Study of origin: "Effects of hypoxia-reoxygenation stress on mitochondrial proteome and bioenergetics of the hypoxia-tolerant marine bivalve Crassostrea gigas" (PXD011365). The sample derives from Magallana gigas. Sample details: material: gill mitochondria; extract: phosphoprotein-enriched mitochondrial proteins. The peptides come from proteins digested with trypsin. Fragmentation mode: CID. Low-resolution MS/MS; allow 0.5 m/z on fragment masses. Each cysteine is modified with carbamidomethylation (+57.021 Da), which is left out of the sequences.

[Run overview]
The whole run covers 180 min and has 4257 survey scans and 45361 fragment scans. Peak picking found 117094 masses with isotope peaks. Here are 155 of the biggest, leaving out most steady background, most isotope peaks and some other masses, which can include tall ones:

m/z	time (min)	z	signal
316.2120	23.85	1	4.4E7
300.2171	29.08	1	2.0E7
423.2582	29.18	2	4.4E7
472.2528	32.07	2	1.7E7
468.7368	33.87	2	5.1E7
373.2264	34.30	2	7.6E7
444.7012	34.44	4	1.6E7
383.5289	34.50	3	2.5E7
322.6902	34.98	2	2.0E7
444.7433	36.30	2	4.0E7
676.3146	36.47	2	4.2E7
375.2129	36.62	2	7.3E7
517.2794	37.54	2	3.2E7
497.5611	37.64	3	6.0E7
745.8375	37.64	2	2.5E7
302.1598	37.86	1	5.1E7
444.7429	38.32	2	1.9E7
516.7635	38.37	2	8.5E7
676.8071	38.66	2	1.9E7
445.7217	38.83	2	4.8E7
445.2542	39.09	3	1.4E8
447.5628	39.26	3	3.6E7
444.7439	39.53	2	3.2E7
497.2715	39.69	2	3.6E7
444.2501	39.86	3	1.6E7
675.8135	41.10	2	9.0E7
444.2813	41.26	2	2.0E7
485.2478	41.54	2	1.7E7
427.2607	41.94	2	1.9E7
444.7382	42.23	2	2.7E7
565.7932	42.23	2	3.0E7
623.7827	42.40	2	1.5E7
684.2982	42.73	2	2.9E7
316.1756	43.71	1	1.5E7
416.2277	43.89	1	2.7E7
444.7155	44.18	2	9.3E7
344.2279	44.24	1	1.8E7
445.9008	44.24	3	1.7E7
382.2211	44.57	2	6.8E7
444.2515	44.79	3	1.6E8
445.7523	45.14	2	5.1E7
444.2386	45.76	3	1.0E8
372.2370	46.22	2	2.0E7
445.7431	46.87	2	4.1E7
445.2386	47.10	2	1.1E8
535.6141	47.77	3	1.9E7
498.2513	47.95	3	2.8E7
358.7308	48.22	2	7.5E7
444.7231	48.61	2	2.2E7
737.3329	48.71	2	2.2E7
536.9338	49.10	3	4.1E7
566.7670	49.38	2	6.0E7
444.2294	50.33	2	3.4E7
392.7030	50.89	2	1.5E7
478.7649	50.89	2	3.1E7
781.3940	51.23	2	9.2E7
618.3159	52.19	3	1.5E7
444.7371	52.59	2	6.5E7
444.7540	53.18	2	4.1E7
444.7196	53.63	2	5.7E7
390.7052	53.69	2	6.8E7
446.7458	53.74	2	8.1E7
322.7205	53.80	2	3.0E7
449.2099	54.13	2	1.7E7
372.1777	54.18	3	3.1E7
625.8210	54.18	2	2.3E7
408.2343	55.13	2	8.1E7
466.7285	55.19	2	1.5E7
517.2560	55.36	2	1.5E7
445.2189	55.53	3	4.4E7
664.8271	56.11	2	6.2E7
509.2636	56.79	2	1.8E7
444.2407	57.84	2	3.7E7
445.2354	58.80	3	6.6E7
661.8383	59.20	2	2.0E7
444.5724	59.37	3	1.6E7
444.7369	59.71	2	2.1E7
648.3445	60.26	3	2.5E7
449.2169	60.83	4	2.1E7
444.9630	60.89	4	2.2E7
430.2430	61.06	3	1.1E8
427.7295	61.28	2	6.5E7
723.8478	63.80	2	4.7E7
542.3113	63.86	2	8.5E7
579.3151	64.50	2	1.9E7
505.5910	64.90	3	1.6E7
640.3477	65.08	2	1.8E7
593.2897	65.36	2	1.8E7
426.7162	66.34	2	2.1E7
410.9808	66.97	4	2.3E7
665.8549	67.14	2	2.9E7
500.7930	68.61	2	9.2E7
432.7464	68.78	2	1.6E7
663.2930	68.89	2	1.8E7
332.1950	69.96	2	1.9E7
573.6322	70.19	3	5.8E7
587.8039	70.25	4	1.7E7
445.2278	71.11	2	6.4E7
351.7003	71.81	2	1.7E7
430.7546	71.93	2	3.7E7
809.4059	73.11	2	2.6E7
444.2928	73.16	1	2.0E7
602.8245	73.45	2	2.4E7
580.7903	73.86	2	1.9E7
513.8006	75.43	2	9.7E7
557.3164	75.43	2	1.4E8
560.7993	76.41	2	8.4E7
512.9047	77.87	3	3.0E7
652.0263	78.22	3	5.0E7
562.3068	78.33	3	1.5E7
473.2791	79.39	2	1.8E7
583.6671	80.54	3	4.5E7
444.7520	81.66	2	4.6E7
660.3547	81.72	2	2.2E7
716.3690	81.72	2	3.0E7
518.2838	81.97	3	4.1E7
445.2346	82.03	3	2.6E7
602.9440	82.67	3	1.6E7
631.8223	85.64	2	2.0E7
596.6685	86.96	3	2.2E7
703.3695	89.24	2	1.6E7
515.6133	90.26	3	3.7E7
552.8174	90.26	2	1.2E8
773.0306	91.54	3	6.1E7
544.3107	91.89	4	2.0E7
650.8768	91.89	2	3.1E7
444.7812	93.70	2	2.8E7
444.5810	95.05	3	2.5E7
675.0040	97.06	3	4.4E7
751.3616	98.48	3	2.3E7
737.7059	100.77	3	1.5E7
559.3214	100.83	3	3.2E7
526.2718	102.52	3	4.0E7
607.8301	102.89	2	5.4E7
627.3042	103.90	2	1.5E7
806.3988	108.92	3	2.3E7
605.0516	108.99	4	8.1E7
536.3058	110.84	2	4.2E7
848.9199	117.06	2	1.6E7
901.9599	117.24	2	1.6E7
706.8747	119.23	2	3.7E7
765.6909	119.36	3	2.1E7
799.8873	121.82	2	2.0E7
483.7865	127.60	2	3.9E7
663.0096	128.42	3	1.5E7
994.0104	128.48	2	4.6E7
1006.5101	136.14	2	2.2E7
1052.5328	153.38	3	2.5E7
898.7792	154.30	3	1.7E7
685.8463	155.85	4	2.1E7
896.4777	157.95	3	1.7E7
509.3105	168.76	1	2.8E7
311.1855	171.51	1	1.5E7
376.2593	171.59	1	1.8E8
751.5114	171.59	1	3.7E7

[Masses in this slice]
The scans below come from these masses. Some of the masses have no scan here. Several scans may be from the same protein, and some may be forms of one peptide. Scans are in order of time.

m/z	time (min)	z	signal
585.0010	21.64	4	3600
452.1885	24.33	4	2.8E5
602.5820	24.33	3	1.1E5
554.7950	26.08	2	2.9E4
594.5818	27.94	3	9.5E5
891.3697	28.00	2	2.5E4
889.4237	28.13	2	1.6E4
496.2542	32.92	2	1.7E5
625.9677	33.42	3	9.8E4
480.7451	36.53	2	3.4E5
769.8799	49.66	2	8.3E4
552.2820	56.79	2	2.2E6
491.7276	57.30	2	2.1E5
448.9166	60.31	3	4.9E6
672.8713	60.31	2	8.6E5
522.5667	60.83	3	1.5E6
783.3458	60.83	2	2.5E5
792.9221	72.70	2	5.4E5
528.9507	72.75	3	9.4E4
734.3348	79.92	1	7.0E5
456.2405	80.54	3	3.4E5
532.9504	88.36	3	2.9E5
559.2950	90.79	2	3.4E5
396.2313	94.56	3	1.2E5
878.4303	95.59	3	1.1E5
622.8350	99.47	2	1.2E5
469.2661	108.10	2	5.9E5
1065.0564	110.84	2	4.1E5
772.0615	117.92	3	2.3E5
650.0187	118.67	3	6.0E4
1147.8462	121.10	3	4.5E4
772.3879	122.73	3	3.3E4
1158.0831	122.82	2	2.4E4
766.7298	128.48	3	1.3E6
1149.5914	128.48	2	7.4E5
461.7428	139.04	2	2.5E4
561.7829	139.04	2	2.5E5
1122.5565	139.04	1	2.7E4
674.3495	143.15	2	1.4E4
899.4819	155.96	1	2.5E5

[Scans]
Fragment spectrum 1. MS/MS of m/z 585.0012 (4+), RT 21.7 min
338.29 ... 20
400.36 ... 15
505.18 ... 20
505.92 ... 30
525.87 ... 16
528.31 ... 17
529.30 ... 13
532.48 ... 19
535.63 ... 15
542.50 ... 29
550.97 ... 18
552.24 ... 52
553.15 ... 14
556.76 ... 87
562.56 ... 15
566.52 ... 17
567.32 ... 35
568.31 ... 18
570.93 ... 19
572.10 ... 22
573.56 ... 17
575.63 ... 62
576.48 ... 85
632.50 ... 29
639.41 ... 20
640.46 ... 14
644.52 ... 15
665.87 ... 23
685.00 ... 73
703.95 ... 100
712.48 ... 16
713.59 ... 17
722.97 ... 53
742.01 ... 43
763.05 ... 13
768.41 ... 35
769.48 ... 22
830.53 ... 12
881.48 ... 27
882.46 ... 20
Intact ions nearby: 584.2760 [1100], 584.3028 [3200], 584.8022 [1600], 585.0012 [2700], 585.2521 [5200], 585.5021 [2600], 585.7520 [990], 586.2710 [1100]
Assigned peaks: y19(3+) 703.95 | y18(3+) or b9 685.00 | y20(3+) 722.97 | y21(3+) 742.01 | y11(2+) 632.50 | y17(3+) 665.87 | y10(2+) 550.97 | y12(2+) 712.48 | b7 400.36 | y13(2+) 763.05
Candidates:
* GGGGGGGREQTCYNCGESGHIAR (0.99)

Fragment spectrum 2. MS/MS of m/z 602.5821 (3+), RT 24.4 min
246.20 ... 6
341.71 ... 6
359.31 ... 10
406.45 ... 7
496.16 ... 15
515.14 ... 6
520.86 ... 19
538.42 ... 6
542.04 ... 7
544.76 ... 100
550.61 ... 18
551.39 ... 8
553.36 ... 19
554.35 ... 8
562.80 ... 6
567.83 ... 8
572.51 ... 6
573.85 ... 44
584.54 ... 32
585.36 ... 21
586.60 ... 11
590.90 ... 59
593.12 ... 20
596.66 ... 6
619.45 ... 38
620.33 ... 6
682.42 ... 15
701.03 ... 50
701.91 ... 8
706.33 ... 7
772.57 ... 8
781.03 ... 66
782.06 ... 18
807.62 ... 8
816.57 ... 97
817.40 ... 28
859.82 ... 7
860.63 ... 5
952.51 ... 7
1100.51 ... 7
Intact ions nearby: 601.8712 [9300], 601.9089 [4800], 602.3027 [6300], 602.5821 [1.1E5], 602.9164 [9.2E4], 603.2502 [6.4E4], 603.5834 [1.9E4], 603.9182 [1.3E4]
Assigned peaks: y13(3+) or b14(3+) 544.76 | y13(2+) or b14(2+) 816.57 | y12(2+) or b13(2+) 781.03 | y11(2+) 701.03 | y14(3+) 573.85 | y10(2+) 619.45 | b13(3+) or y12(3+) 520.86 | y5 553.36 | y9(2+) 550.61 | y4 496.16 | y6 682.42 | y3 359.31 | y5 iso1 554.35 | y14(2+) 859.82 | y7(2+) 406.45 | y9 1100.51 | b6 706.33 | y6(2+) 341.71 | prec-H2O(3+) 596.66 | b9(2+) 562.80
Candidates:
* SSACYHCEEEGHLAR (0.99)

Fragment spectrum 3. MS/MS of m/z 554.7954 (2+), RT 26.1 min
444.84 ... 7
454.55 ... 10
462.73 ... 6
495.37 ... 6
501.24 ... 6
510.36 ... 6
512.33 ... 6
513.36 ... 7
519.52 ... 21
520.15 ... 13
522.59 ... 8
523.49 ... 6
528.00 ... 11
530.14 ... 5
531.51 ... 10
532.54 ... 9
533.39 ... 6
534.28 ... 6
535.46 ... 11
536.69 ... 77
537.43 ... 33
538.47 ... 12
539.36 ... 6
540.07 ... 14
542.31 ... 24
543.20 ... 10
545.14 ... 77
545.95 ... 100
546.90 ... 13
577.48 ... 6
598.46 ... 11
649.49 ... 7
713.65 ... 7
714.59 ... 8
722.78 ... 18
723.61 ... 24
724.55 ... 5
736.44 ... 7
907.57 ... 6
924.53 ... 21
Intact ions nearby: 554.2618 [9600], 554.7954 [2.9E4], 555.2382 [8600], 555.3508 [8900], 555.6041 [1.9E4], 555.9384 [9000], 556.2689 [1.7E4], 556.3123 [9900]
Assigned peaks: prec-H2O(2+) 545.95 | y9 924.53 | y10(2+) 519.52 | y7 736.44 | y6 649.49 | y9-NH3 907.57 | y9(2+) 462.73
Candidates:
* ALSTSSTSLNK (0.98)

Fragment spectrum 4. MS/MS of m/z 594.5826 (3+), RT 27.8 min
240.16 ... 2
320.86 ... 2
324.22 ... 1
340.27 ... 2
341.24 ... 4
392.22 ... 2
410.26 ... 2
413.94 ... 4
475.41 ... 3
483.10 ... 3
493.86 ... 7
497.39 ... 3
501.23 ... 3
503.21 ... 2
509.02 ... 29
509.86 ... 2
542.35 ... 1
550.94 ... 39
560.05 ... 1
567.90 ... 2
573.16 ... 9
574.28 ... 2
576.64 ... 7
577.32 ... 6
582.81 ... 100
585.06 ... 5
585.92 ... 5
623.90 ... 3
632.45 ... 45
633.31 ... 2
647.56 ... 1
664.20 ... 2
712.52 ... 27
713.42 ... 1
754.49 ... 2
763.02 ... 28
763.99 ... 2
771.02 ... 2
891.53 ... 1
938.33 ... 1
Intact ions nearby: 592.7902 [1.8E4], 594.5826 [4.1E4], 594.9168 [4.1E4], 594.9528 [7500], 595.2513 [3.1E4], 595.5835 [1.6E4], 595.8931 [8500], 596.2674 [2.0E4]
Against scan 1, the neutral mass is about 555.25 Da lighter. Shared peaks include scan 1's y10(2+), y11(2+) and y13(2+).
Assigned peaks: y11(2+) 632.45 | y10(2+) 550.94 | y13(3+) 509.02 | y13(2+) 763.02 | y12(2+) or b12(2+) 712.52 | y9(2+) 493.86 | y8(2+) 413.94 | b4-H2O 501.23 | y12(3+) 475.41 | b2-H2O 240.16
Candidates:
* EQTCYNCGESGHIAR (0.99)

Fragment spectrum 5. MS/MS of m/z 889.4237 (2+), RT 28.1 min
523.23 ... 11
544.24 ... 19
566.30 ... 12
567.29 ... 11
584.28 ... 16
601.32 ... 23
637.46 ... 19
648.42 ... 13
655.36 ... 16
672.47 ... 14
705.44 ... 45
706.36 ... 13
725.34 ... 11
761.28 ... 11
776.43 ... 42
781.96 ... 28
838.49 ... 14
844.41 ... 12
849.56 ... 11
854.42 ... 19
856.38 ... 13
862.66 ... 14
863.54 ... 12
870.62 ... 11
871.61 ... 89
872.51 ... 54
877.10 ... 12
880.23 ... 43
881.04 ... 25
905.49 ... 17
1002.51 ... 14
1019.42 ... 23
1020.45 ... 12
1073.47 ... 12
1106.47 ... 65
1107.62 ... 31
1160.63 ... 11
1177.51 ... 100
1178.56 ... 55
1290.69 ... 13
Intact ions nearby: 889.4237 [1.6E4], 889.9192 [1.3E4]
Assigned peaks: y12 1177.51 | y11 1106.47 | y12 iso1 1178.56 | y7 705.44 | prec-H2O(2+) 880.23 | y8 776.43 | y11 iso1 1107.62 | y16(2+) 781.96 | y10 1019.42 | b6 601.32 | y9 905.49 | b6-NH3 584.28 | b7-NH3 655.36 | b10 1002.51 | b7 672.47 | y13 1290.69 | y7 iso1 706.36 | b9-NH3 856.38 | y6 648.42 | b11 1073.47 | y10 iso1 1020.45
Candidates:
* TNASNIASNEAGNQATSK (0.90)

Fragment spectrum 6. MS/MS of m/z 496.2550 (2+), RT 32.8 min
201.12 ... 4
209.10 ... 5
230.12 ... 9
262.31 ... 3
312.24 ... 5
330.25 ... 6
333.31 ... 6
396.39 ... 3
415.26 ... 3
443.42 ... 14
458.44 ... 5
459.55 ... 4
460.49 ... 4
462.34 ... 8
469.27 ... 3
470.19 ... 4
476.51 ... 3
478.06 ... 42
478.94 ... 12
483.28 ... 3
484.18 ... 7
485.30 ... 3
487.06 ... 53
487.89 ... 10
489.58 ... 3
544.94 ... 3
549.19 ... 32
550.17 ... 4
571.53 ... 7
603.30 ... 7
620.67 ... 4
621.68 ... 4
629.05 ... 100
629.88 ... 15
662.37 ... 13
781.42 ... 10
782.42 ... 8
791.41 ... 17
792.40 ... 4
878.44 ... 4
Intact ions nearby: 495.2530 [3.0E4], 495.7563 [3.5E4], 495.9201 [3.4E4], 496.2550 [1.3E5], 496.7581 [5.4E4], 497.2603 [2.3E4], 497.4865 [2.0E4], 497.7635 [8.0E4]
Assigned peaks: prec-H2O(2+) 487.06 | y5 549.19 | y7 791.41 | b4 443.42 | y6 662.37 | y4 462.34 | b3 330.25 | y3 333.31 | b3-H2O 312.24 | y8 878.44 | b2 201.12 | y5 iso1 550.17 | y7 iso1 792.40 | a4 415.26 | y2 262.31 | y7(2+) 396.39
Candidates:
* LSELSEASR (0.99)

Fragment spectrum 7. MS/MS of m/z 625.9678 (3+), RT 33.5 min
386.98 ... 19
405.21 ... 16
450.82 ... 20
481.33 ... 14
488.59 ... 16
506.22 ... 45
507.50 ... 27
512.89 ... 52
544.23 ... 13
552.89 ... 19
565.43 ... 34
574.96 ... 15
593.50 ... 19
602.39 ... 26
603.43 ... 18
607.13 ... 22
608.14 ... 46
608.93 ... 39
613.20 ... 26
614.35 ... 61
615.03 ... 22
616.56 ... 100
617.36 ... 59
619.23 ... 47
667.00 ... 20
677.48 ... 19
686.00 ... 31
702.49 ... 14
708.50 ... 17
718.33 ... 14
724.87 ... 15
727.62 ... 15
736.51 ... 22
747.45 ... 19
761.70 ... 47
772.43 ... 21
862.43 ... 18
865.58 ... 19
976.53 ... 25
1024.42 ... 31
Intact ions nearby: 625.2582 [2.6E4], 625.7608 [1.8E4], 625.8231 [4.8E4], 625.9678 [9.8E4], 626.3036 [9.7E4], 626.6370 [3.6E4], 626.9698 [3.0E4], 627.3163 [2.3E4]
Assigned peaks: y5 619.23 | y4 506.22 | b10(2+) 565.43 | b12(2+) 686.00 | y8 976.53 | b13(2+) 736.51 | b7 772.43 | b8(2+) 450.82 | b7(2+) 386.98 | y6 747.45 | b15(2+) or y15-H2O(2+) 865.58 | y9(2+) 552.89 | y7 862.43 | y3 405.21 | y12(2+) 724.87 | b13-H2O(2+) 727.62
Candidates:
* KLDASQEQNDQITEEK (0.99)

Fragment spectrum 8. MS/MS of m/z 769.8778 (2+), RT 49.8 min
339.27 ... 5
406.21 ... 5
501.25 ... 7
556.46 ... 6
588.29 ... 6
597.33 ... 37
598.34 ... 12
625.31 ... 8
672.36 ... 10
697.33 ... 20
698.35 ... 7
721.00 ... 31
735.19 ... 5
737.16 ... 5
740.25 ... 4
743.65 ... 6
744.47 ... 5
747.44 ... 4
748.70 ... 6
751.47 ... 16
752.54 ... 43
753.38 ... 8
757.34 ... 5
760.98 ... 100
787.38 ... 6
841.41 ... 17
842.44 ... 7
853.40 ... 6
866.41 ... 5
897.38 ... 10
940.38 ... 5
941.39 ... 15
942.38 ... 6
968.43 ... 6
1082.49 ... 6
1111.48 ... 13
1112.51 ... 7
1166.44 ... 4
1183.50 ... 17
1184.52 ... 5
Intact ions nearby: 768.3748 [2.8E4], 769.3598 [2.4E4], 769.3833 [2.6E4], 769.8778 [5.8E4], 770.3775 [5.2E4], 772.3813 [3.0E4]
Assigned peaks: nothing assigned
Candidates: unknown

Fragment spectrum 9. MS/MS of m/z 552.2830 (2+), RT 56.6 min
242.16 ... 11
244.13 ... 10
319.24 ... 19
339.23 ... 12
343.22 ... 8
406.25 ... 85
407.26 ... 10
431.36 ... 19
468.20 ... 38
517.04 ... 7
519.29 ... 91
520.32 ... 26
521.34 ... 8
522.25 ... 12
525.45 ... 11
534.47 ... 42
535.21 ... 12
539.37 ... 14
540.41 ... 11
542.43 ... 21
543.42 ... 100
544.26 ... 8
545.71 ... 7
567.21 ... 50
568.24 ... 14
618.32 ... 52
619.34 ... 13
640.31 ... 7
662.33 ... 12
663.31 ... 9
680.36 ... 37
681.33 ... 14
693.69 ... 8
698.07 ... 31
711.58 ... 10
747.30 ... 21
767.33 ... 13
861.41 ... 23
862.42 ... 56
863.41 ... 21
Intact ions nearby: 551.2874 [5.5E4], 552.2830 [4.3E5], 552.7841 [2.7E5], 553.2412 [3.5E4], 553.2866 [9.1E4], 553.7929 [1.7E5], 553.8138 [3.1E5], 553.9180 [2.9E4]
Assigned peaks: prec-H2O(2+) 543.42 | y5 519.29 | y4 406.25 | y6 618.32 | b5-H2O 567.21 | b4-H2O 468.20 | b6-H2O 680.36 | y5 iso1 520.32 | y8 861.41 | y7 747.30 | y3 319.24 | y8(2+) 431.36 | b7-H2O 767.33 | y6 iso1 619.34 | b3-H2O 339.23 | y4 iso1 407.26 | y2-H2O 244.13
Candidates:
* ELNEVLSGDK (0.99)

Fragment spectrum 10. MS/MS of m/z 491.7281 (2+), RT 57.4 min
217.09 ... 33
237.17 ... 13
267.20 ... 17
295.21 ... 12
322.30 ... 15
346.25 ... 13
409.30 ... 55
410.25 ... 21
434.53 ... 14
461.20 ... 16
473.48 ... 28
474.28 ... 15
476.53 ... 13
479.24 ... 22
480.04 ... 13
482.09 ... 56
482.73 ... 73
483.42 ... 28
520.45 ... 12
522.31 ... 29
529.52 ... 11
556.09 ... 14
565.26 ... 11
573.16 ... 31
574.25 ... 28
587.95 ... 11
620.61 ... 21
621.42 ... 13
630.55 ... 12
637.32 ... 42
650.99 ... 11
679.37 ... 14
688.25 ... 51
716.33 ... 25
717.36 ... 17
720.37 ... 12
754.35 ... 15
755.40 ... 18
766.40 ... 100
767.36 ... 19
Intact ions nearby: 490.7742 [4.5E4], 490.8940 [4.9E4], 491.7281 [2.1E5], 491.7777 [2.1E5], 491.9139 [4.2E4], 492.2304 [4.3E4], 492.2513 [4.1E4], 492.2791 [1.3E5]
Assigned peaks: y6 766.40 | prec-H2O(2+) 482.73 | y3 409.30 | y5 637.32 | b2 217.09 | y4 522.31 | y3 iso1 410.25 | y6 iso1 767.36 | b4 461.20 | y2 322.30 | b3 346.25
Candidates:
* TDEDLSFR (0.99)

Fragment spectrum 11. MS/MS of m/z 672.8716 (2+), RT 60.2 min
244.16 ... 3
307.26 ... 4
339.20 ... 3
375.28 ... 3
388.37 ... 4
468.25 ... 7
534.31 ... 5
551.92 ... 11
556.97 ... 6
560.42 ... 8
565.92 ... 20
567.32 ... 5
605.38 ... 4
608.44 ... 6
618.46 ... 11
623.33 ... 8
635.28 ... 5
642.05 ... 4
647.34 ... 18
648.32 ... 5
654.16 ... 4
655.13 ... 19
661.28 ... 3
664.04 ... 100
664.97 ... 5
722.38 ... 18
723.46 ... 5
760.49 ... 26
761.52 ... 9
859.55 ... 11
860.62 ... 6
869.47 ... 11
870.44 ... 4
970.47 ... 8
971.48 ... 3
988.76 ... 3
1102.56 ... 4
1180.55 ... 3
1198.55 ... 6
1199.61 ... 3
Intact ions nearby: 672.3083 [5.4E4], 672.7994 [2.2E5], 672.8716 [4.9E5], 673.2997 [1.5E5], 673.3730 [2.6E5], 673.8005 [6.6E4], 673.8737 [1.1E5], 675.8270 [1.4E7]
Relative to scan 9, this peptide measures about 241.18 Da heavier. Shifted by that mass: scan 9's y3 to 560.42 (y5 here), y4 to 647.34 (y6 here), y5 to 760.49 (y7 here), y6 to 859.55 (y8 here), y7 to 988.76 (y9 here).
Assigned peaks: prec-H2O(2+) 664.04 | y7 760.49 | y6 647.34 | y10(2+) 551.92 | y8 859.55 | y7 iso1 761.52 | y5 560.42 | y9-H2O 970.47 | b4-H2O 468.25 | y11(2+) 608.44 | y8 iso1 860.62 | b5-H2O 567.32 | y6 iso1 648.32 | y3 388.37 | y10 1102.56 | y9 988.76 | b11-H2O 1180.55 | b3-H2O 339.20
Candidates:
* ELNEVLSGDKIK (0.99)

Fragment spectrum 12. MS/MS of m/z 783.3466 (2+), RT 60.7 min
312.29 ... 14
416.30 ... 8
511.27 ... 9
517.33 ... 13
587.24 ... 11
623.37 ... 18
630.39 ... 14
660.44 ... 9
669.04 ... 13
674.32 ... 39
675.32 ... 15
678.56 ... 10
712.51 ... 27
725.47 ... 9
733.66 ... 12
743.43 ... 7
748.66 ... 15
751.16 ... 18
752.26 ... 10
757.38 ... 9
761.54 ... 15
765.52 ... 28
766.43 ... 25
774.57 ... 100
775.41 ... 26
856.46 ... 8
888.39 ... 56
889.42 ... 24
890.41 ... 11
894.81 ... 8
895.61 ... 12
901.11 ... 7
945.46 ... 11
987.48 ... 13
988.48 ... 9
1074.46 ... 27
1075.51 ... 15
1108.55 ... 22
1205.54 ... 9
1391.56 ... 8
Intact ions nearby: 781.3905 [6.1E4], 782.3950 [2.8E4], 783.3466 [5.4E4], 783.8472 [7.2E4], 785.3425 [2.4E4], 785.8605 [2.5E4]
Assigned peaks: prec-H2O(2+) 774.57 | y7 888.39 | y5 674.32 | y12(2+) 712.51 | y9 1074.46 | y7 iso1 889.42 | y5 iso1 675.32 | y9 iso1 1075.51 | y2 312.29 | y11(2+) 669.04 | y8 987.48 | y4 587.24 | y10 1205.54 | y8 iso1 988.48 | b13 1391.56
Candidates:
* AASMMSVTLSCDHR (0.99)

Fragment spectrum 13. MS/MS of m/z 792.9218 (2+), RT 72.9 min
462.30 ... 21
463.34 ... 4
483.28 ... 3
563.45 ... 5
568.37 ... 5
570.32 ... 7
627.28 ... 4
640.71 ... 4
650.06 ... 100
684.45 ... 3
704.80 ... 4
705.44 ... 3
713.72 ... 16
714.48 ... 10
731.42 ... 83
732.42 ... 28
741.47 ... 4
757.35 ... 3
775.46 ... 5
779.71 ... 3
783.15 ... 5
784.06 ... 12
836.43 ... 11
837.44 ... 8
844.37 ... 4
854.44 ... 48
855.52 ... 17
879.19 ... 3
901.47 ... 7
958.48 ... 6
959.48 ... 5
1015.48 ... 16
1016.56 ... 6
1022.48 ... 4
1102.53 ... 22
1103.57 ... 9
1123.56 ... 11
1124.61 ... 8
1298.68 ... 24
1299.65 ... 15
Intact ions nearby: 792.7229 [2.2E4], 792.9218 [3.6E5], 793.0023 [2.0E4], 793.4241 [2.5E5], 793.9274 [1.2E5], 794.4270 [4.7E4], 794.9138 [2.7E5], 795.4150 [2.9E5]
Assigned peaks: y14(2+) 650.06 | y7 731.42 | b10 854.44 | y7 iso1 732.42 | y14 1298.68 | y12 1102.53 | y4 462.30 | b10 iso1 855.52 | y11 1015.48 | y15(2+) 713.72 | y14 iso1 1299.65 | prec-H2O(2+) 784.06 | b13 1123.56 | b10-H2O 836.43 | y12 iso1 1103.57 | b13 iso1 1124.61 | y9 901.47 | b6 570.32 | y10 958.48 | y11 iso1 1016.56 | y5 563.45 | y10 iso1 959.48 | b7 627.28 | b12 1022.48 | y8 844.37 | b9 741.47 | y4 iso1 463.34 | b5 483.28 | b8 684.45
Candidates:
* SAQPVSGGGIPATPFAK (0.99)

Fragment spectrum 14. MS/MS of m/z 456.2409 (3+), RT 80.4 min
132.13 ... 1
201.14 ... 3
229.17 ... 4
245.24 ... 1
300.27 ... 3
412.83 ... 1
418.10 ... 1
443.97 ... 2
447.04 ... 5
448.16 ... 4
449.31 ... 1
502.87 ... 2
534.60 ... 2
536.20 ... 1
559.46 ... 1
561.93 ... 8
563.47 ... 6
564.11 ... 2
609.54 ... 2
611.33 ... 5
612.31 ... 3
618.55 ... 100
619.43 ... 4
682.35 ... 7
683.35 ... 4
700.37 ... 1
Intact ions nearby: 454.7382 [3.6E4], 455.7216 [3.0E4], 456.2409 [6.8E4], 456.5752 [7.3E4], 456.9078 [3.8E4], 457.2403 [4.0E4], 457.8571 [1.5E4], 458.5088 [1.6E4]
Assigned peaks: b10(2+) 618.55 | b9(2+) 561.93 | b10-H2O(2+) 609.54
Candidates:
* KFMEKPETMLL (0.75)
* other (0.25)

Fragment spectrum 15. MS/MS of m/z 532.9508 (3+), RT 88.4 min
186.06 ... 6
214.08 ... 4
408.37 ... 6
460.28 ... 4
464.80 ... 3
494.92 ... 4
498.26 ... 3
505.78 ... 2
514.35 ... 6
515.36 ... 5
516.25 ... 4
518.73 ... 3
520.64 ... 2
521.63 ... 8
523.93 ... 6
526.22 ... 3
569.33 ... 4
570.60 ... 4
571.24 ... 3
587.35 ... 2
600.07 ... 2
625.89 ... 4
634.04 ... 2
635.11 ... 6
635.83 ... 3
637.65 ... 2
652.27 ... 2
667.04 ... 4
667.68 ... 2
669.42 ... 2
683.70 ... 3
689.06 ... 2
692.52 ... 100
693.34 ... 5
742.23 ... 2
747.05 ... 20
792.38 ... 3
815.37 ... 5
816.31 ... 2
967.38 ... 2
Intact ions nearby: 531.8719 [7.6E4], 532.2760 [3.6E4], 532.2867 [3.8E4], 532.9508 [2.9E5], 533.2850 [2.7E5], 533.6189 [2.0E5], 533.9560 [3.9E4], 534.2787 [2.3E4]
Assigned peaks: y12(2+) 692.52 | y7(2+) 408.37 | a2 186.06 | y7 815.37 | b2 214.08 | y8(2+) 464.80 | y5 571.24 | y7 iso1 816.31 | b6 669.42 | b6-NH3 652.27
Candidates:
* NVNELVIPFSAEHK (0.99)

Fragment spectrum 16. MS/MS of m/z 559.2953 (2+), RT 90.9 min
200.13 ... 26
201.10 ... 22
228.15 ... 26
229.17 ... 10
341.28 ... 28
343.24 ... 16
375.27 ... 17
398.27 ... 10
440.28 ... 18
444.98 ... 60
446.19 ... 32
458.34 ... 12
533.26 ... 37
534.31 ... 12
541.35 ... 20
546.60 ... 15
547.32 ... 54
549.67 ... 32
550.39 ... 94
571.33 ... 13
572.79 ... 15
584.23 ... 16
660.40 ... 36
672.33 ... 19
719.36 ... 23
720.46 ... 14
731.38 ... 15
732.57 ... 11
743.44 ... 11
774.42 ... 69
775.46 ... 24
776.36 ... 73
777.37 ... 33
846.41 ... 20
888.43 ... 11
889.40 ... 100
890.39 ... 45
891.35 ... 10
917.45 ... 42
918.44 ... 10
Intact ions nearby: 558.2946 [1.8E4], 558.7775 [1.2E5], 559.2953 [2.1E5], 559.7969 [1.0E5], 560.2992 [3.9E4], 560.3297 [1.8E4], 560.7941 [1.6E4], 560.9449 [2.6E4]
Assigned peaks: prec-H2O(2+) 550.39 | y5 547.32 | y9 917.45 | y6 660.40 | b2 201.10 | y8 846.41 | b7 672.33 | b5-H2O 440.28 | y3 375.27 | y7 731.38 | b6 571.33 | b5 458.34 | b8 743.44 | y9 iso1 918.44
Candidates:
* SLADALTAAER (0.99)

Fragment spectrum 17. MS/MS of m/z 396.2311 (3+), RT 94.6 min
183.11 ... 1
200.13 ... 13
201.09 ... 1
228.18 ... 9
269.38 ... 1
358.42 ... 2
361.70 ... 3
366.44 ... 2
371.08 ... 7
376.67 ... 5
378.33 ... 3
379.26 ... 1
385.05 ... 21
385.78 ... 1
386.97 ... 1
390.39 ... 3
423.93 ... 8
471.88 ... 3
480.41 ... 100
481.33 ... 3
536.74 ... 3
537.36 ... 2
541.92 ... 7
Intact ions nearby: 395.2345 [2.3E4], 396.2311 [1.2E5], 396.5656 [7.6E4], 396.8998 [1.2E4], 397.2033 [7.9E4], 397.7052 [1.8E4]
Assigned peaks: y8(2+) 480.41 | a2 200.13 | b2 228.18 | y7(2+) 423.93 | prec-H2O(3+) 390.39 | y9(2+) 536.74 | y6(2+) 366.44
Candidates:
* NLLDIVDKTR (0.80)
* other (0.20)

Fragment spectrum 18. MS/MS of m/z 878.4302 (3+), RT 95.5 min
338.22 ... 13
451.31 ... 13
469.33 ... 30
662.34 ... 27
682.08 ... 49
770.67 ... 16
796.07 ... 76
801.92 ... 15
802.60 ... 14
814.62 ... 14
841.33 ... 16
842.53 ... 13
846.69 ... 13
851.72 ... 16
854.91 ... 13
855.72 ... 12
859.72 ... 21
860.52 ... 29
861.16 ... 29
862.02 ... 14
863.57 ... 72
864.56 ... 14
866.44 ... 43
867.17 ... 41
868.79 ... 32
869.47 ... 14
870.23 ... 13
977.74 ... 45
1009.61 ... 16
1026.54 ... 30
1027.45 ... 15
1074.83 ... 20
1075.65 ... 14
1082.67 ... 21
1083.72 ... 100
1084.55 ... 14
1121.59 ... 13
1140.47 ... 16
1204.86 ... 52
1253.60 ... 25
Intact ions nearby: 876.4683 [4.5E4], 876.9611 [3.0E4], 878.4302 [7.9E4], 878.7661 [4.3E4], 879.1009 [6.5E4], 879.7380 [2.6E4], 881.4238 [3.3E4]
Assigned peaks: y19(2+) 1083.72 | y8 or y15(2+) 863.57 | y21(2+) 1204.86 | b12-H2O(2+) 682.08 | y17(2+) 977.74 | y9 1026.54 | y6 662.34 | y11 1253.60 | y20(2+) 1140.47 | y9 iso1 1027.45 | b3-NH3 338.22 | y10-H2O 1121.59
Candidates:
* QPELPDLDRSNDNIYNSTTSVVR (0.90)

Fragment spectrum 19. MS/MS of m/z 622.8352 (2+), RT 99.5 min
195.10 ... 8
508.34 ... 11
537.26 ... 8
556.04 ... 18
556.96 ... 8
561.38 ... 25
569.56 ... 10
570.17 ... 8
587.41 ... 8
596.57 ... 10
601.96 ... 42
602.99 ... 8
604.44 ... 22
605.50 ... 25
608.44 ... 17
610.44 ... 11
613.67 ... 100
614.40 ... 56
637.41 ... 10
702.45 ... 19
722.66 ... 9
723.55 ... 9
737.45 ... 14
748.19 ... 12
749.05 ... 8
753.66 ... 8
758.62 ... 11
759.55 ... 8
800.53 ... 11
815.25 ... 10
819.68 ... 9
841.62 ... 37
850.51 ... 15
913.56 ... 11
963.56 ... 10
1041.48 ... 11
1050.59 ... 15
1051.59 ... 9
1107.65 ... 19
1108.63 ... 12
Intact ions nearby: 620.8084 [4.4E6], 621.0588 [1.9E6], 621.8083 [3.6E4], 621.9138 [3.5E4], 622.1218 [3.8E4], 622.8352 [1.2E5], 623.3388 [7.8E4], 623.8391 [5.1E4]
Assigned peaks: prec-H2O(2+) 613.67 | y10 1107.65 | y5 608.44 | y9 1050.59 | y7 850.51 | y6 737.45 | y10 iso1 1108.63 | b5 508.34 | b7 800.53 | b8 913.56 | b9 1041.48 | y8 963.56 | b6 637.41 | y9 iso1 1051.59 | b2 195.10
Candidates:
* HGSLLEYLQGK (0.99)

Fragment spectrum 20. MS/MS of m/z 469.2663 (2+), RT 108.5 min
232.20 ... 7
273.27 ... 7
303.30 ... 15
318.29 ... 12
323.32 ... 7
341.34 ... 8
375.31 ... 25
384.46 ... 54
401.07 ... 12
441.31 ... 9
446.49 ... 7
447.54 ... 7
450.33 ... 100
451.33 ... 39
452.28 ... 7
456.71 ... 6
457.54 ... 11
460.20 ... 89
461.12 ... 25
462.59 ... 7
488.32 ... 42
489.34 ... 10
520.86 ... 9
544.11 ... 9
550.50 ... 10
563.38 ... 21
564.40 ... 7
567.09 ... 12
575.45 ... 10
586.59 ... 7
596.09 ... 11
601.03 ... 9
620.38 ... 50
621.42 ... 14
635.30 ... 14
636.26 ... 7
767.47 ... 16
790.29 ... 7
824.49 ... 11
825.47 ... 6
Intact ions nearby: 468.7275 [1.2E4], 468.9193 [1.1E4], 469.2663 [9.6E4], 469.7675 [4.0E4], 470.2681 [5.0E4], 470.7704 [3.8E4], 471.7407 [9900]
Assigned peaks: y4 450.33 | prec-H2O(2+) 460.20 | y7(2+) 384.46 | y6 620.38 | b5 488.32 | y4 iso1 451.33 | b4 375.31 | y5 563.38 | y7 767.47 | y3 303.30 | y6 iso1 621.42 | b6 635.30 | b3 318.29 | y8 824.49 | b5 iso1 489.34 | y2 232.20 | b6 iso1 636.26 | y5 iso1 564.40 | y8 iso1 825.47
Candidates:
* LGFGIFAGR (0.99)

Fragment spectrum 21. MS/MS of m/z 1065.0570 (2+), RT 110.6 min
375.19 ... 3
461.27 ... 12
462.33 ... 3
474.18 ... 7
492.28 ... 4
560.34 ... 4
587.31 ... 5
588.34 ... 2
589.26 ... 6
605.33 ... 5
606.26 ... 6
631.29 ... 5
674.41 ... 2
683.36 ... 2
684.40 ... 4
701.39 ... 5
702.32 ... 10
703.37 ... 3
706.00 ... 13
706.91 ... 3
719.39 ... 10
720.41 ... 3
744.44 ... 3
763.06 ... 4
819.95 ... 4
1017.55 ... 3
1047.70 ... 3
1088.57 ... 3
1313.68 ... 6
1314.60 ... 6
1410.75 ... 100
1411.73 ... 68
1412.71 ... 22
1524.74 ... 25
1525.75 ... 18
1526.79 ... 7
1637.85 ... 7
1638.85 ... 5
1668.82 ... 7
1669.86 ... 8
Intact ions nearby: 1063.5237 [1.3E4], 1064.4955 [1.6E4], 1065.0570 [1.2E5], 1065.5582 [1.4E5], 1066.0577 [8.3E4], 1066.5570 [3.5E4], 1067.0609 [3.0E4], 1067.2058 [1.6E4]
Assigned peaks: y14 1410.75 | y14 iso1 1411.73 | y15 1524.74 | y15 iso1 1525.75 | y14(2+) 706.00 | y5 461.27 | b7-NH3 702.32 | b7 719.39 | b16 iso1 1669.86 | b5-H2O 474.18 | y16 1637.85 | b16 1668.82 | y13 1313.68 | y13 iso1 1314.60 | y16 iso1 1638.85 | y7 631.29 | b7-H2O 701.39 | b6-H2O 587.31 | b6 605.33 | b5 492.28 | y6 560.34 | y15(2+) 763.06 | b7 iso1 720.41 | y5 iso1 462.33 | b4-H2O 375.19 | b7-NH3 iso1 703.37 | y11 1088.57 | y10 1017.55 | y8 744.44
Candidates:
* SFSAVINPPQACILAVGGAEK (0.99)

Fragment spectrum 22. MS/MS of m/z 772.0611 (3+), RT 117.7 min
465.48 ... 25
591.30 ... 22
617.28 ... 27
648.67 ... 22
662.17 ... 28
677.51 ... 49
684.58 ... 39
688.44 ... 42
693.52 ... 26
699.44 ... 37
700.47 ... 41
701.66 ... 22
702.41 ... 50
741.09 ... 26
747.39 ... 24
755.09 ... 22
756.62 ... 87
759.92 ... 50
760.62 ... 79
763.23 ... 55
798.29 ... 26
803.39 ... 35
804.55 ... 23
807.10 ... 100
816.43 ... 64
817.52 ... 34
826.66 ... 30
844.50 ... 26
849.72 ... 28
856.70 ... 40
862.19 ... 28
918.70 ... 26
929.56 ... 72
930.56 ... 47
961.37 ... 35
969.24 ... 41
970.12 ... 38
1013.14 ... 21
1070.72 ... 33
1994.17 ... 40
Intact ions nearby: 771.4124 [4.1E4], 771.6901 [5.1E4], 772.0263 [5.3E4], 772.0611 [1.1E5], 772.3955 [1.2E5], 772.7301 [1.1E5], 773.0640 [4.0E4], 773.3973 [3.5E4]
Assigned peaks: y16(2+) 807.10 | y15(2+) 756.62 | y8 929.56 | y7 816.43 | b7 702.41 | y13(2+) 677.51 | y8 iso1 930.56 | y6 688.44 | y17(2+) 856.70 | b15-H2O(2+) 684.58 | b8 803.39 | b10 961.37 | y7 iso1 817.52 | b22(2+) 1070.72 | b18(2+) 849.72 | y5 617.28 | b16-H2O(2+) 741.09 | b15(2+) 693.52 | y8(2+) 465.48 | y15-H2O(2+) 747.39 | b8 iso1 804.55 | y11-H2O(2+) 591.30 | y12(2+) 648.67 | y20-H2O(2+) 1013.14
Candidates:
* GVDLAM[+15.9949]VTGTGPNGVIQADDVLR (0.90)

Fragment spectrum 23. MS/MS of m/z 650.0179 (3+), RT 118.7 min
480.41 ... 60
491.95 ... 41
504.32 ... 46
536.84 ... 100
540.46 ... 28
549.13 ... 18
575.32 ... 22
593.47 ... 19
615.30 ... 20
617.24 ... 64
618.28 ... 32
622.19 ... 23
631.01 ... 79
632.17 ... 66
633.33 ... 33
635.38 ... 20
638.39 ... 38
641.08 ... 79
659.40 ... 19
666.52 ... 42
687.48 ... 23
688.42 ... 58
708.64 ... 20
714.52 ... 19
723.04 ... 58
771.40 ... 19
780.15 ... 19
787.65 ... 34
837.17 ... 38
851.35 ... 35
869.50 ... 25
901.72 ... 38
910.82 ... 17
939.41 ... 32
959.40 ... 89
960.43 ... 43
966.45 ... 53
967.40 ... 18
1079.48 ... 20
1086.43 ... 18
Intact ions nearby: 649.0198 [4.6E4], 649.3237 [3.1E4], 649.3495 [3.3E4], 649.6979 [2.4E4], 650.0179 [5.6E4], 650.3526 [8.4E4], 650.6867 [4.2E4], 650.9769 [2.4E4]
Assigned peaks: b11(2+) 631.01 | y5 617.24 | b13(2+) 723.04 | y6 688.42 | y8 966.45 | y4 504.32 | b12(2+) 666.52 | b9(2+) 491.95 | b16(2+) 901.72 | b15(2+) 837.17 | y7 851.35 | b14(2+) 787.65 | y5 iso1 618.28 | y9(2+) or b10-H2O(2+) 540.46 | b8 869.50 | y9 1079.48 | y14(2+) 780.15 | b6 659.40 | b10(2+) 549.13 | y8 iso1 967.40 | y16(2+) 910.82
Candidates:
* KNFPATPLLDYAIEVEK (0.99)

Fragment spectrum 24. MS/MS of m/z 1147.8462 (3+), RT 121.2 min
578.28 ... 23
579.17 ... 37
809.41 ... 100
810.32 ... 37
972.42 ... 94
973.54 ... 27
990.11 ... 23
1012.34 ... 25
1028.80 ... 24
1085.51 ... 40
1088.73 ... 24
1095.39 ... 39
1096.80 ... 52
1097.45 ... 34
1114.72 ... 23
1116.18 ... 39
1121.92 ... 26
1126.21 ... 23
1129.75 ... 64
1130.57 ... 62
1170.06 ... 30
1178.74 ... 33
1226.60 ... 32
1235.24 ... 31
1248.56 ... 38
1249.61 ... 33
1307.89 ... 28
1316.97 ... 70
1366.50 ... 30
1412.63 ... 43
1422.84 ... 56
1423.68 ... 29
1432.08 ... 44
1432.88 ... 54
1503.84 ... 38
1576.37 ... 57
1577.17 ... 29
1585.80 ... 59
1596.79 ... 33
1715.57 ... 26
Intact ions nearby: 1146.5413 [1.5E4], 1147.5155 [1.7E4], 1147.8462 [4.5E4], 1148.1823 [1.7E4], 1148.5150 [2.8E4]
Assigned peaks: nothing assigned
Candidates: none found

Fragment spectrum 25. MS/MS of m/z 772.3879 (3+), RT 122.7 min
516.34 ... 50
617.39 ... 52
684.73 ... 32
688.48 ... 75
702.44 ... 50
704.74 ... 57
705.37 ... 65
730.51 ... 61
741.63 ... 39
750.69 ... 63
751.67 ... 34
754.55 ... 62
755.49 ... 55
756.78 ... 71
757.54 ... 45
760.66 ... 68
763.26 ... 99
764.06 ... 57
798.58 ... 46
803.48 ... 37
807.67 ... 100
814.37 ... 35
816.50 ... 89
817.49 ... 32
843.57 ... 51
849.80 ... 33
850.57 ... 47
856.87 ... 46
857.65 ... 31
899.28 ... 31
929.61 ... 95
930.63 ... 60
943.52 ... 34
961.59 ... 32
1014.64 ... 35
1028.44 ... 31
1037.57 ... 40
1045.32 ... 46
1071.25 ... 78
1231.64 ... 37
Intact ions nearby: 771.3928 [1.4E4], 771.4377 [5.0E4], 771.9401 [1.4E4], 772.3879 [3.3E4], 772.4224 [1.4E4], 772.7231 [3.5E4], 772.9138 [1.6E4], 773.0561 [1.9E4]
Compared with scan 22, this peptide measures about 0.98 Da heavier. The peaks in common include that scan's b7, b8, b10, y5, y6, y7, y8 and y17(2+).
Assigned peaks: y16(2+) 807.67 | y8 929.61 | y7 816.50 | b22(2+) 1071.25 | y6 688.48 | b16(2+) 750.69 | y5 617.39 | b7 702.44 | y17(2+) 856.87 | b8 803.48 | b17(2+) 814.37 | b21(2+) 1014.64 | y7 iso1 817.49 | b10 961.59
Candidates:
* GVDLAM[+15.9949]VTGTGPN[+0.9840]GVIQADDVLR (0.80)
* other (0.20)

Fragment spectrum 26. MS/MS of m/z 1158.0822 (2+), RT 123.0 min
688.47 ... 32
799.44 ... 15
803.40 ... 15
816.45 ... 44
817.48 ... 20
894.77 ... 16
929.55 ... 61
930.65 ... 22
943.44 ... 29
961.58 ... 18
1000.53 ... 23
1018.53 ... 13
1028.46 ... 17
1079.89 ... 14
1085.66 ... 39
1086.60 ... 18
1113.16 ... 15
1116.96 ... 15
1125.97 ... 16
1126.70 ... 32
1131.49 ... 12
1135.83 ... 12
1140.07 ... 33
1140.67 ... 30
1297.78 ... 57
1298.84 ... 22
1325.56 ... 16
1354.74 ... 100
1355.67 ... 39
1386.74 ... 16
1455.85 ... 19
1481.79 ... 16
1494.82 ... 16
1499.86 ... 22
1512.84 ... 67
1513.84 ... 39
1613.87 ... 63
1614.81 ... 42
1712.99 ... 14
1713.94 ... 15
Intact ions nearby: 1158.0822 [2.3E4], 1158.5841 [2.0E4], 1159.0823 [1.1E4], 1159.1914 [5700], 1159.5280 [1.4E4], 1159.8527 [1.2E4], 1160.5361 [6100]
Relative to scan 22, this peptide measures about 0.99 Da heavier. Shared peaks include that scan's b8, b10, y6, y7 and y8.
Assigned peaks: y13 1354.74 | y15 1512.84 | y16 1613.87 | y8 929.55 | y12 1297.78 | y7 816.45 | y16 iso1 1614.81 | y15 iso1 1513.84 | y10 1085.66 | y13 iso1 1355.67 | y6 688.47 | b10-H2O 943.44 | b11-H2O 1000.53 | b16 1499.86 | y12 iso1 1298.84 | y7 iso1 817.48 | y14 1455.85 | b10 961.58 | y10 iso1 1086.60 | b16-H2O 1481.79 | y15-H2O 1494.82 | b15 1386.74 | y7-NH3 799.44 | b8 803.40 | y17 iso1 1713.94 | y17 1712.99 | b11 1018.53
Candidates:
* GVDLAM[+15.9949]VTGTGPN[+0.9840]GVIQADDVLR (0.95)

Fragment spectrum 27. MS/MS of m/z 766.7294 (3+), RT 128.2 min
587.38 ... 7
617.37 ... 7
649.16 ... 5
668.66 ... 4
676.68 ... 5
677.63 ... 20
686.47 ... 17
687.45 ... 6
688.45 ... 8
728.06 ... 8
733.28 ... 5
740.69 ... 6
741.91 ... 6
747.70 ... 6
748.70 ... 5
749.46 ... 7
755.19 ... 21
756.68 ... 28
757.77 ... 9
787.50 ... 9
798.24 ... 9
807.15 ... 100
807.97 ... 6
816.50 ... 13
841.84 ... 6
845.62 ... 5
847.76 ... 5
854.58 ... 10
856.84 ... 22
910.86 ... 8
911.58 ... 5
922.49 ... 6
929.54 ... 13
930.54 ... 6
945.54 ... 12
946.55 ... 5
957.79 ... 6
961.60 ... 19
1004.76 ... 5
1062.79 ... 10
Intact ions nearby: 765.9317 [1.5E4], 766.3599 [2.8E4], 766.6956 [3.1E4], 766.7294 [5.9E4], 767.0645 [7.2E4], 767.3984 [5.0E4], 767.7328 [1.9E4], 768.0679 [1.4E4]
Relative to scan 22, this peptide measures about 16.00 Da lighter. Shared peaks include scan 22's y6, y7, y8, y12(2+), y13(2+), y15(2+), y16(2+) and y17(2+). Moved by the same mass: scan 22's b7 to 686.47, b8 to 787.50, b10 to 945.54.
Assigned peaks: y16(2+) 807.15 | y15(2+) 756.68 | y17(2+) 856.84 | y13(2+) 677.63 | b7 686.47 | y7 816.50 | y8 929.54 | b10 945.54 | b22(2+) or y21-H2O(2+) 1062.79 | b8 787.50 | y14(2+) 728.06 | y6 688.45 | y5 617.37 | b6 587.38 | b7 iso1 687.45 | y8 iso1 930.54 | y19(2+) 957.79 | y12(2+) 649.16 | b10 iso1 946.55 | y8-H2O 911.58
Candidates:
* GVDLAMVTGTGPNGVIQADDVLR (0.99)

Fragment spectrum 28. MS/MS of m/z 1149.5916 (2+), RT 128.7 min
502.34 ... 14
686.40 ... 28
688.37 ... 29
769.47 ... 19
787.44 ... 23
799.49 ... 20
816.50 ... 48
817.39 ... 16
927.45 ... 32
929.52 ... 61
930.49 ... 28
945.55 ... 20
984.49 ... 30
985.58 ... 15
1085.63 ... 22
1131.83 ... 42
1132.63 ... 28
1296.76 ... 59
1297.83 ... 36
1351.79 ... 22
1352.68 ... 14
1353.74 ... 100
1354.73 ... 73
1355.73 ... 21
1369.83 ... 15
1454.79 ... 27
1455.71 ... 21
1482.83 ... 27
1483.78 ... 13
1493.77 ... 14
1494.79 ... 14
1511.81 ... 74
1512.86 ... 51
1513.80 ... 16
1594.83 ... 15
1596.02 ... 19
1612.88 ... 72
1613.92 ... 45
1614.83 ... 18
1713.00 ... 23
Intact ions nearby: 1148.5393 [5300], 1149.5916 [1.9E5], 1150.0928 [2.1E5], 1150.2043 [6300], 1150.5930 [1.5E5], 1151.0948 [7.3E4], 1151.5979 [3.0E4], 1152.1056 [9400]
Same neutral mass as scan 27, at another charge. Shared peaks include scan 27's b7, b8, b10, y6, y7 and y8.
Assigned peaks: y13 1353.74 | y15 1511.81 | y13 iso1 1354.73 | y16 1612.88 | y8 929.52 | y12 1296.76 | y15 iso1 1512.86 | y7 816.50 | y16 iso1 1613.92 | y12 iso1 1297.83 | b10-H2O 927.45 | b11-H2O 984.49 | y6 688.37 | y8 iso1 930.49 | b7 686.40 | y14 1454.79 | b16 1482.83 | b8 787.44 | y10 1085.63 | b15-H2O 1351.79 | y14 iso1 1455.71 | b10 945.55 | y7-NH3 799.49 | b8-H2O 769.47 | y7 iso1 817.39 | b15 1369.83 | y16-H2O 1594.83 | b11-H2O iso1 985.58 | y15-NH3 1494.79 | y4 502.34 | y15-H2O 1493.77 | b16 iso1 1483.78
Candidates:
* GVDLAMVTGTGPNGVIQADDVLR (0.90)

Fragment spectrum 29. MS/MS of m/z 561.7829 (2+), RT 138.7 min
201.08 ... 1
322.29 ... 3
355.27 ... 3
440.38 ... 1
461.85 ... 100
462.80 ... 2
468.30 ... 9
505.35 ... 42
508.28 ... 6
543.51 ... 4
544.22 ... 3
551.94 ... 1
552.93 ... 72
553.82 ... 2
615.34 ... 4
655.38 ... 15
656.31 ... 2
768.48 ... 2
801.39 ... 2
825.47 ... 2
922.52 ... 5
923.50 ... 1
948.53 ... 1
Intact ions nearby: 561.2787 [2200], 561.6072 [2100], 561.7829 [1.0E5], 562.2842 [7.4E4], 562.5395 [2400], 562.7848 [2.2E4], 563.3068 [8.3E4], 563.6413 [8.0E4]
Assigned peaks: y8(2+) 461.85 | prec-H2O(2+) 552.93 | y9(2+) 505.35 | y5 655.38 | b5 468.30 | y4 508.28 | y8 922.52 | b6 615.34 | b4 355.27 | y2 322.29 | b8 801.39 | y7 825.47 | y5 iso1 656.31 | b9 948.53 | y8 iso1 923.50
Candidates:
* [+42.0106]-ASPGLFDAFR (0.99)

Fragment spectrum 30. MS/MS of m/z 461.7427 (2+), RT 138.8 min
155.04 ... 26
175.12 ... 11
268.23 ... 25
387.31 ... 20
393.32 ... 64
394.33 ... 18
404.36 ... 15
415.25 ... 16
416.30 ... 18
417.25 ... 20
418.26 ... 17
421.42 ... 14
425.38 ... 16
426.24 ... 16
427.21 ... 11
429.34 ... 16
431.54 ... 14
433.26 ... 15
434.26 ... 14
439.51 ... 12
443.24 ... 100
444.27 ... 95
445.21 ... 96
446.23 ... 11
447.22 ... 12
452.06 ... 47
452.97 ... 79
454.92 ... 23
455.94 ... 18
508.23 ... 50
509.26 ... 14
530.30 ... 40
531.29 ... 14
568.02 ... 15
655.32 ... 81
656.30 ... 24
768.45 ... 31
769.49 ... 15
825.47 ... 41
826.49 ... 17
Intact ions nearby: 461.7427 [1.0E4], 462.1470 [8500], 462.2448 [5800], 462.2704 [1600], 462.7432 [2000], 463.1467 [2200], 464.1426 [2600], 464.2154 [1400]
Relative to scan 29, the neutral mass is about 200.08 Da lighter. The two peak together, so the shorter may have broken off the longer in the ion source. The peaks in common include that scan's y4, y5 and y7. Shifted by that mass: that scan's b4 to 155.04 (b2 here), b5 to 268.23 (b3 here), b6 to 415.25 (b4 here).
Assigned peaks: y5 655.32 | prec-H2O(2+) 452.97 | y3 393.32 | y4 508.23 | y7 825.47 | b5 530.30 | y6 768.45 | b2 155.04 | b3 268.23 | y5 iso1 656.30 | a4 387.31 | y3 iso1 394.33 | y7 iso1 826.49 | b4 415.25 | y6 iso1 769.49 | y4 iso1 509.26 | b5 iso1 531.29 | y1 175.12
Candidates:
* PGLFDAFR (0.99)

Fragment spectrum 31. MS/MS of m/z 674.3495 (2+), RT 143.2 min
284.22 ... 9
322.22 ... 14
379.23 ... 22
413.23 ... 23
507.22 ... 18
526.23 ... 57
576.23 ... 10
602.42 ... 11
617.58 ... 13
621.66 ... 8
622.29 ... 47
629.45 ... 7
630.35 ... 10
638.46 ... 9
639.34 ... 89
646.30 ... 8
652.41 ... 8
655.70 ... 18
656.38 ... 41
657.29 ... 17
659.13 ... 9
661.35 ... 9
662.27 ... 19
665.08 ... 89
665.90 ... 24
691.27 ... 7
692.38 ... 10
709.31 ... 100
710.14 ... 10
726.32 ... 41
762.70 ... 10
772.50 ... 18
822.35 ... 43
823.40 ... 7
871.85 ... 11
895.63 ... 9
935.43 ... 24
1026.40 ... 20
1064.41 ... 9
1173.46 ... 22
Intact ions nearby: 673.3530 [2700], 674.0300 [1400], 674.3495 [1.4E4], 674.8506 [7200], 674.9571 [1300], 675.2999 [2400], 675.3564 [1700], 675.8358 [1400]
Assigned peaks: y6 709.31 | prec-H2O(2+) 665.08 | b6 639.34 | b5 526.23 | y5 622.29 | y7 822.35 | b7 726.32 | y8 935.43 | b4 413.23 | b11 1173.46 | y3 379.23 | b10 1026.40 | y4 507.22 | y2 322.22 | y6 iso1 710.14 | y9 1064.41 | b3 284.22 | y6-H2O 691.27
Candidates:
* [+42.0106]-AGLELLSDQGFR (0.99)

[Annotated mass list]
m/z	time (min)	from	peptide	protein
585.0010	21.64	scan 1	GGGGGGGREQTCYNCGESGHIAR	CCHC-type domain-containing protein (A0A8W8M8M9)
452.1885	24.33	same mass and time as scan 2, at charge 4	SSACYHCEEEGHLAR	CCHC-type domain-containing protein (A0A8W8M8M9)
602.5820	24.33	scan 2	SSACYHCEEEGHLAR	CCHC-type domain-containing protein (A0A8W8M8M9)
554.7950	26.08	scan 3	ALSTSSTSLNK	CAP-Gly domain-containing protein (A0A8W8JZX1)
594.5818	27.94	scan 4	EQTCYNCGESGHIAR	CCHC-type domain-containing protein (A0A8W8M8M9)
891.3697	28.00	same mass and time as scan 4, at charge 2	EQTCYNCGESGHIAR	CCHC-type domain-containing protein (A0A8W8M8M9)
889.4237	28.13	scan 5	TNASNIASNEAGNQATSK	CAP-Gly domain-containing protein (A0A8W8JZX1)
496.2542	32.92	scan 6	LSELSEASR	Huntingtin-interacting protein 1 (K1QW15)
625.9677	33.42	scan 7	KLDASQEQNDQITEEK	CAP-Gly domain-containing protein (A0A8W8JZX1)
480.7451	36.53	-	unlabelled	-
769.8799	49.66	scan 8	unlabelled	-
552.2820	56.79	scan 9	ELNEVLSGDK	Acetyltransferase component of pyruvate dehydrogenase complex (A0A8W8MV80)
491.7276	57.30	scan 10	TDEDLSFR	Tyrosine-protein kinase (K1Q9U0)
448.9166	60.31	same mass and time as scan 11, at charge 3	ELNEVLSGDKIK	Acetyltransferase component of pyruvate dehydrogenase complex (A0A8W8MV80)
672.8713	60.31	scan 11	ELNEVLSGDKIK	Acetyltransferase component of pyruvate dehydrogenase complex (A0A8W8MV80)
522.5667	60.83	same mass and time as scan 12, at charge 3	AASMMSVTLSCDHR	Acetyltransferase component of pyruvate dehydrogenase complex (A0A8W8MV80)
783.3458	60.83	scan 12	AASMMSVTLSCDHR	Acetyltransferase component of pyruvate dehydrogenase complex (A0A8W8MV80)
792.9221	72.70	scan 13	SAQPVSGGGIPATPFAK	Acetyltransferase component of pyruvate dehydrogenase complex (A0A8W8MV80)
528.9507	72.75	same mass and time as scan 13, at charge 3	SAQPVSGGGIPATPFAK	Acetyltransferase component of pyruvate dehydrogenase complex (A0A8W8MV80)
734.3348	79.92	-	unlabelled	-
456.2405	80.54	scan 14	KFMEKPETMLL (uncertain)	Acetyltransferase component of pyruvate dehydrogenase complex (A0A8W8MV80), if the peptide is right
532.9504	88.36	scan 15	NVNELVIPFSAEHK	Dual oxidase maturation factor 1 (A0A8W8INN9)
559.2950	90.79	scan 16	SLADALTAAER	Golgin subfamily A member 5 (K1QB39)
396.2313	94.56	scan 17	NLLDIVDKTR (uncertain)	non-specific protein-tyrosine kinase (K1PKI5), if the peptide is right
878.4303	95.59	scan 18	QPELPDLDRSNDNIYNSTTSVVR	non-specific protein-tyrosine kinase (K1PKI5)
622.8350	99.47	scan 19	HGSLLEYLQGK	Tyrosine-protein kinase (K1Q9U0)
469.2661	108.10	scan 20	LGFGIFAGR	Dual oxidase maturation factor 1 (A0A8W8INN9)
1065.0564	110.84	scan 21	SFSAVINPPQACILAVGGAEK	Acetyltransferase component of pyruvate dehydrogenase complex (A0A8W8MV80)
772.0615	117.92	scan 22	GVDLAM[+15.9949]VTGTGPNGVIQADDVLR	Acetyltransferase component of pyruvate dehydrogenase complex (A0A8W8MV80)
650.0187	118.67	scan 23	KNFPATPLLDYAIEVEK	ATP-citrate synthase (A0A8W8J5S9)
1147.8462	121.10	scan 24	unlabelled	-
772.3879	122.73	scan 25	GVDLAM[+15.9949]VTGTGPN[+0.9840]GVIQADDVLR (uncertain)	Acetyltransferase component of pyruvate dehydrogenase complex (A0A8W8MV80), if the peptide is right
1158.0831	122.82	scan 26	GVDLAM[+15.9949]VTGTGPN[+0.9840]GVIQADDVLR	Acetyltransferase component of pyruvate dehydrogenase complex (A0A8W8MV80)
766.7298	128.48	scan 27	GVDLAMVTGTGPNGVIQADDVLR	Acetyltransferase component of pyruvate dehydrogenase complex (A0A8W8MV80)
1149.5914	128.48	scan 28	GVDLAMVTGTGPNGVIQADDVLR	Acetyltransferase component of pyruvate dehydrogenase complex (A0A8W8MV80)
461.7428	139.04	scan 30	PGLFDAFR	Dual oxidase maturation factor 1 (A0A8W8INN9)
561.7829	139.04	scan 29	[+42.0106]-ASPGLFDAFR	a variant or close relative of Dual oxidase maturation factor 1 (A0A8W8INN9)
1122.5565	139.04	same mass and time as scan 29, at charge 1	[+42.0106]-ASPGLFDAFR	a variant or close relative of Dual oxidase maturation factor 1 (A0A8W8INN9)
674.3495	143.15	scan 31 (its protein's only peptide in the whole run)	[+42.0106]-AGLELLSDQGFR	Exosome complex component RRP41 (A0A8W8MUL2) (rests on one peptide)
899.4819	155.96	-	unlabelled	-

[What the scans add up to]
- Scans 1, 2 and 4: 3 peptides of CCHC-type domain-containing protein (A0A8W8M8M9, Magallana gigas). These scans cover residues 72-86 and 124-146 of its 176 residues.
- Scans 3, 5 and 7: 3 peptides of CAP-Gly domain-containing protein (A0A8W8JZX1, Magallana gigas). These scans cover residues 237-247, 712-727 and 1172-1189 of its 1399 residues.
- Scans 9, 11, 12, 13, 21, 22, 26, 27 and 28: 6 peptides of Acetyltransferase component of pyruvate dehydrogenase complex (A0A8W8MV80, Magallana gigas). These scans cover residues 251-267, 274-296, 356-367, 469-489 and 503-516 of its 542 residues. Scans 14 and 25 may belong here too.
- Scans 10 and 19: 2 peptides of Tyrosine-protein kinase (CGI_10014574, K1Q9U0, Magallana gigas). These scans cover residues 89-96 and 336-346 of its 526 residues.
- Scans 15, 20, 29 and 30: 4 peptides of Dual oxidase maturation factor 1 (A0A8W8INN9, Magallana gigas) or of its close relatives.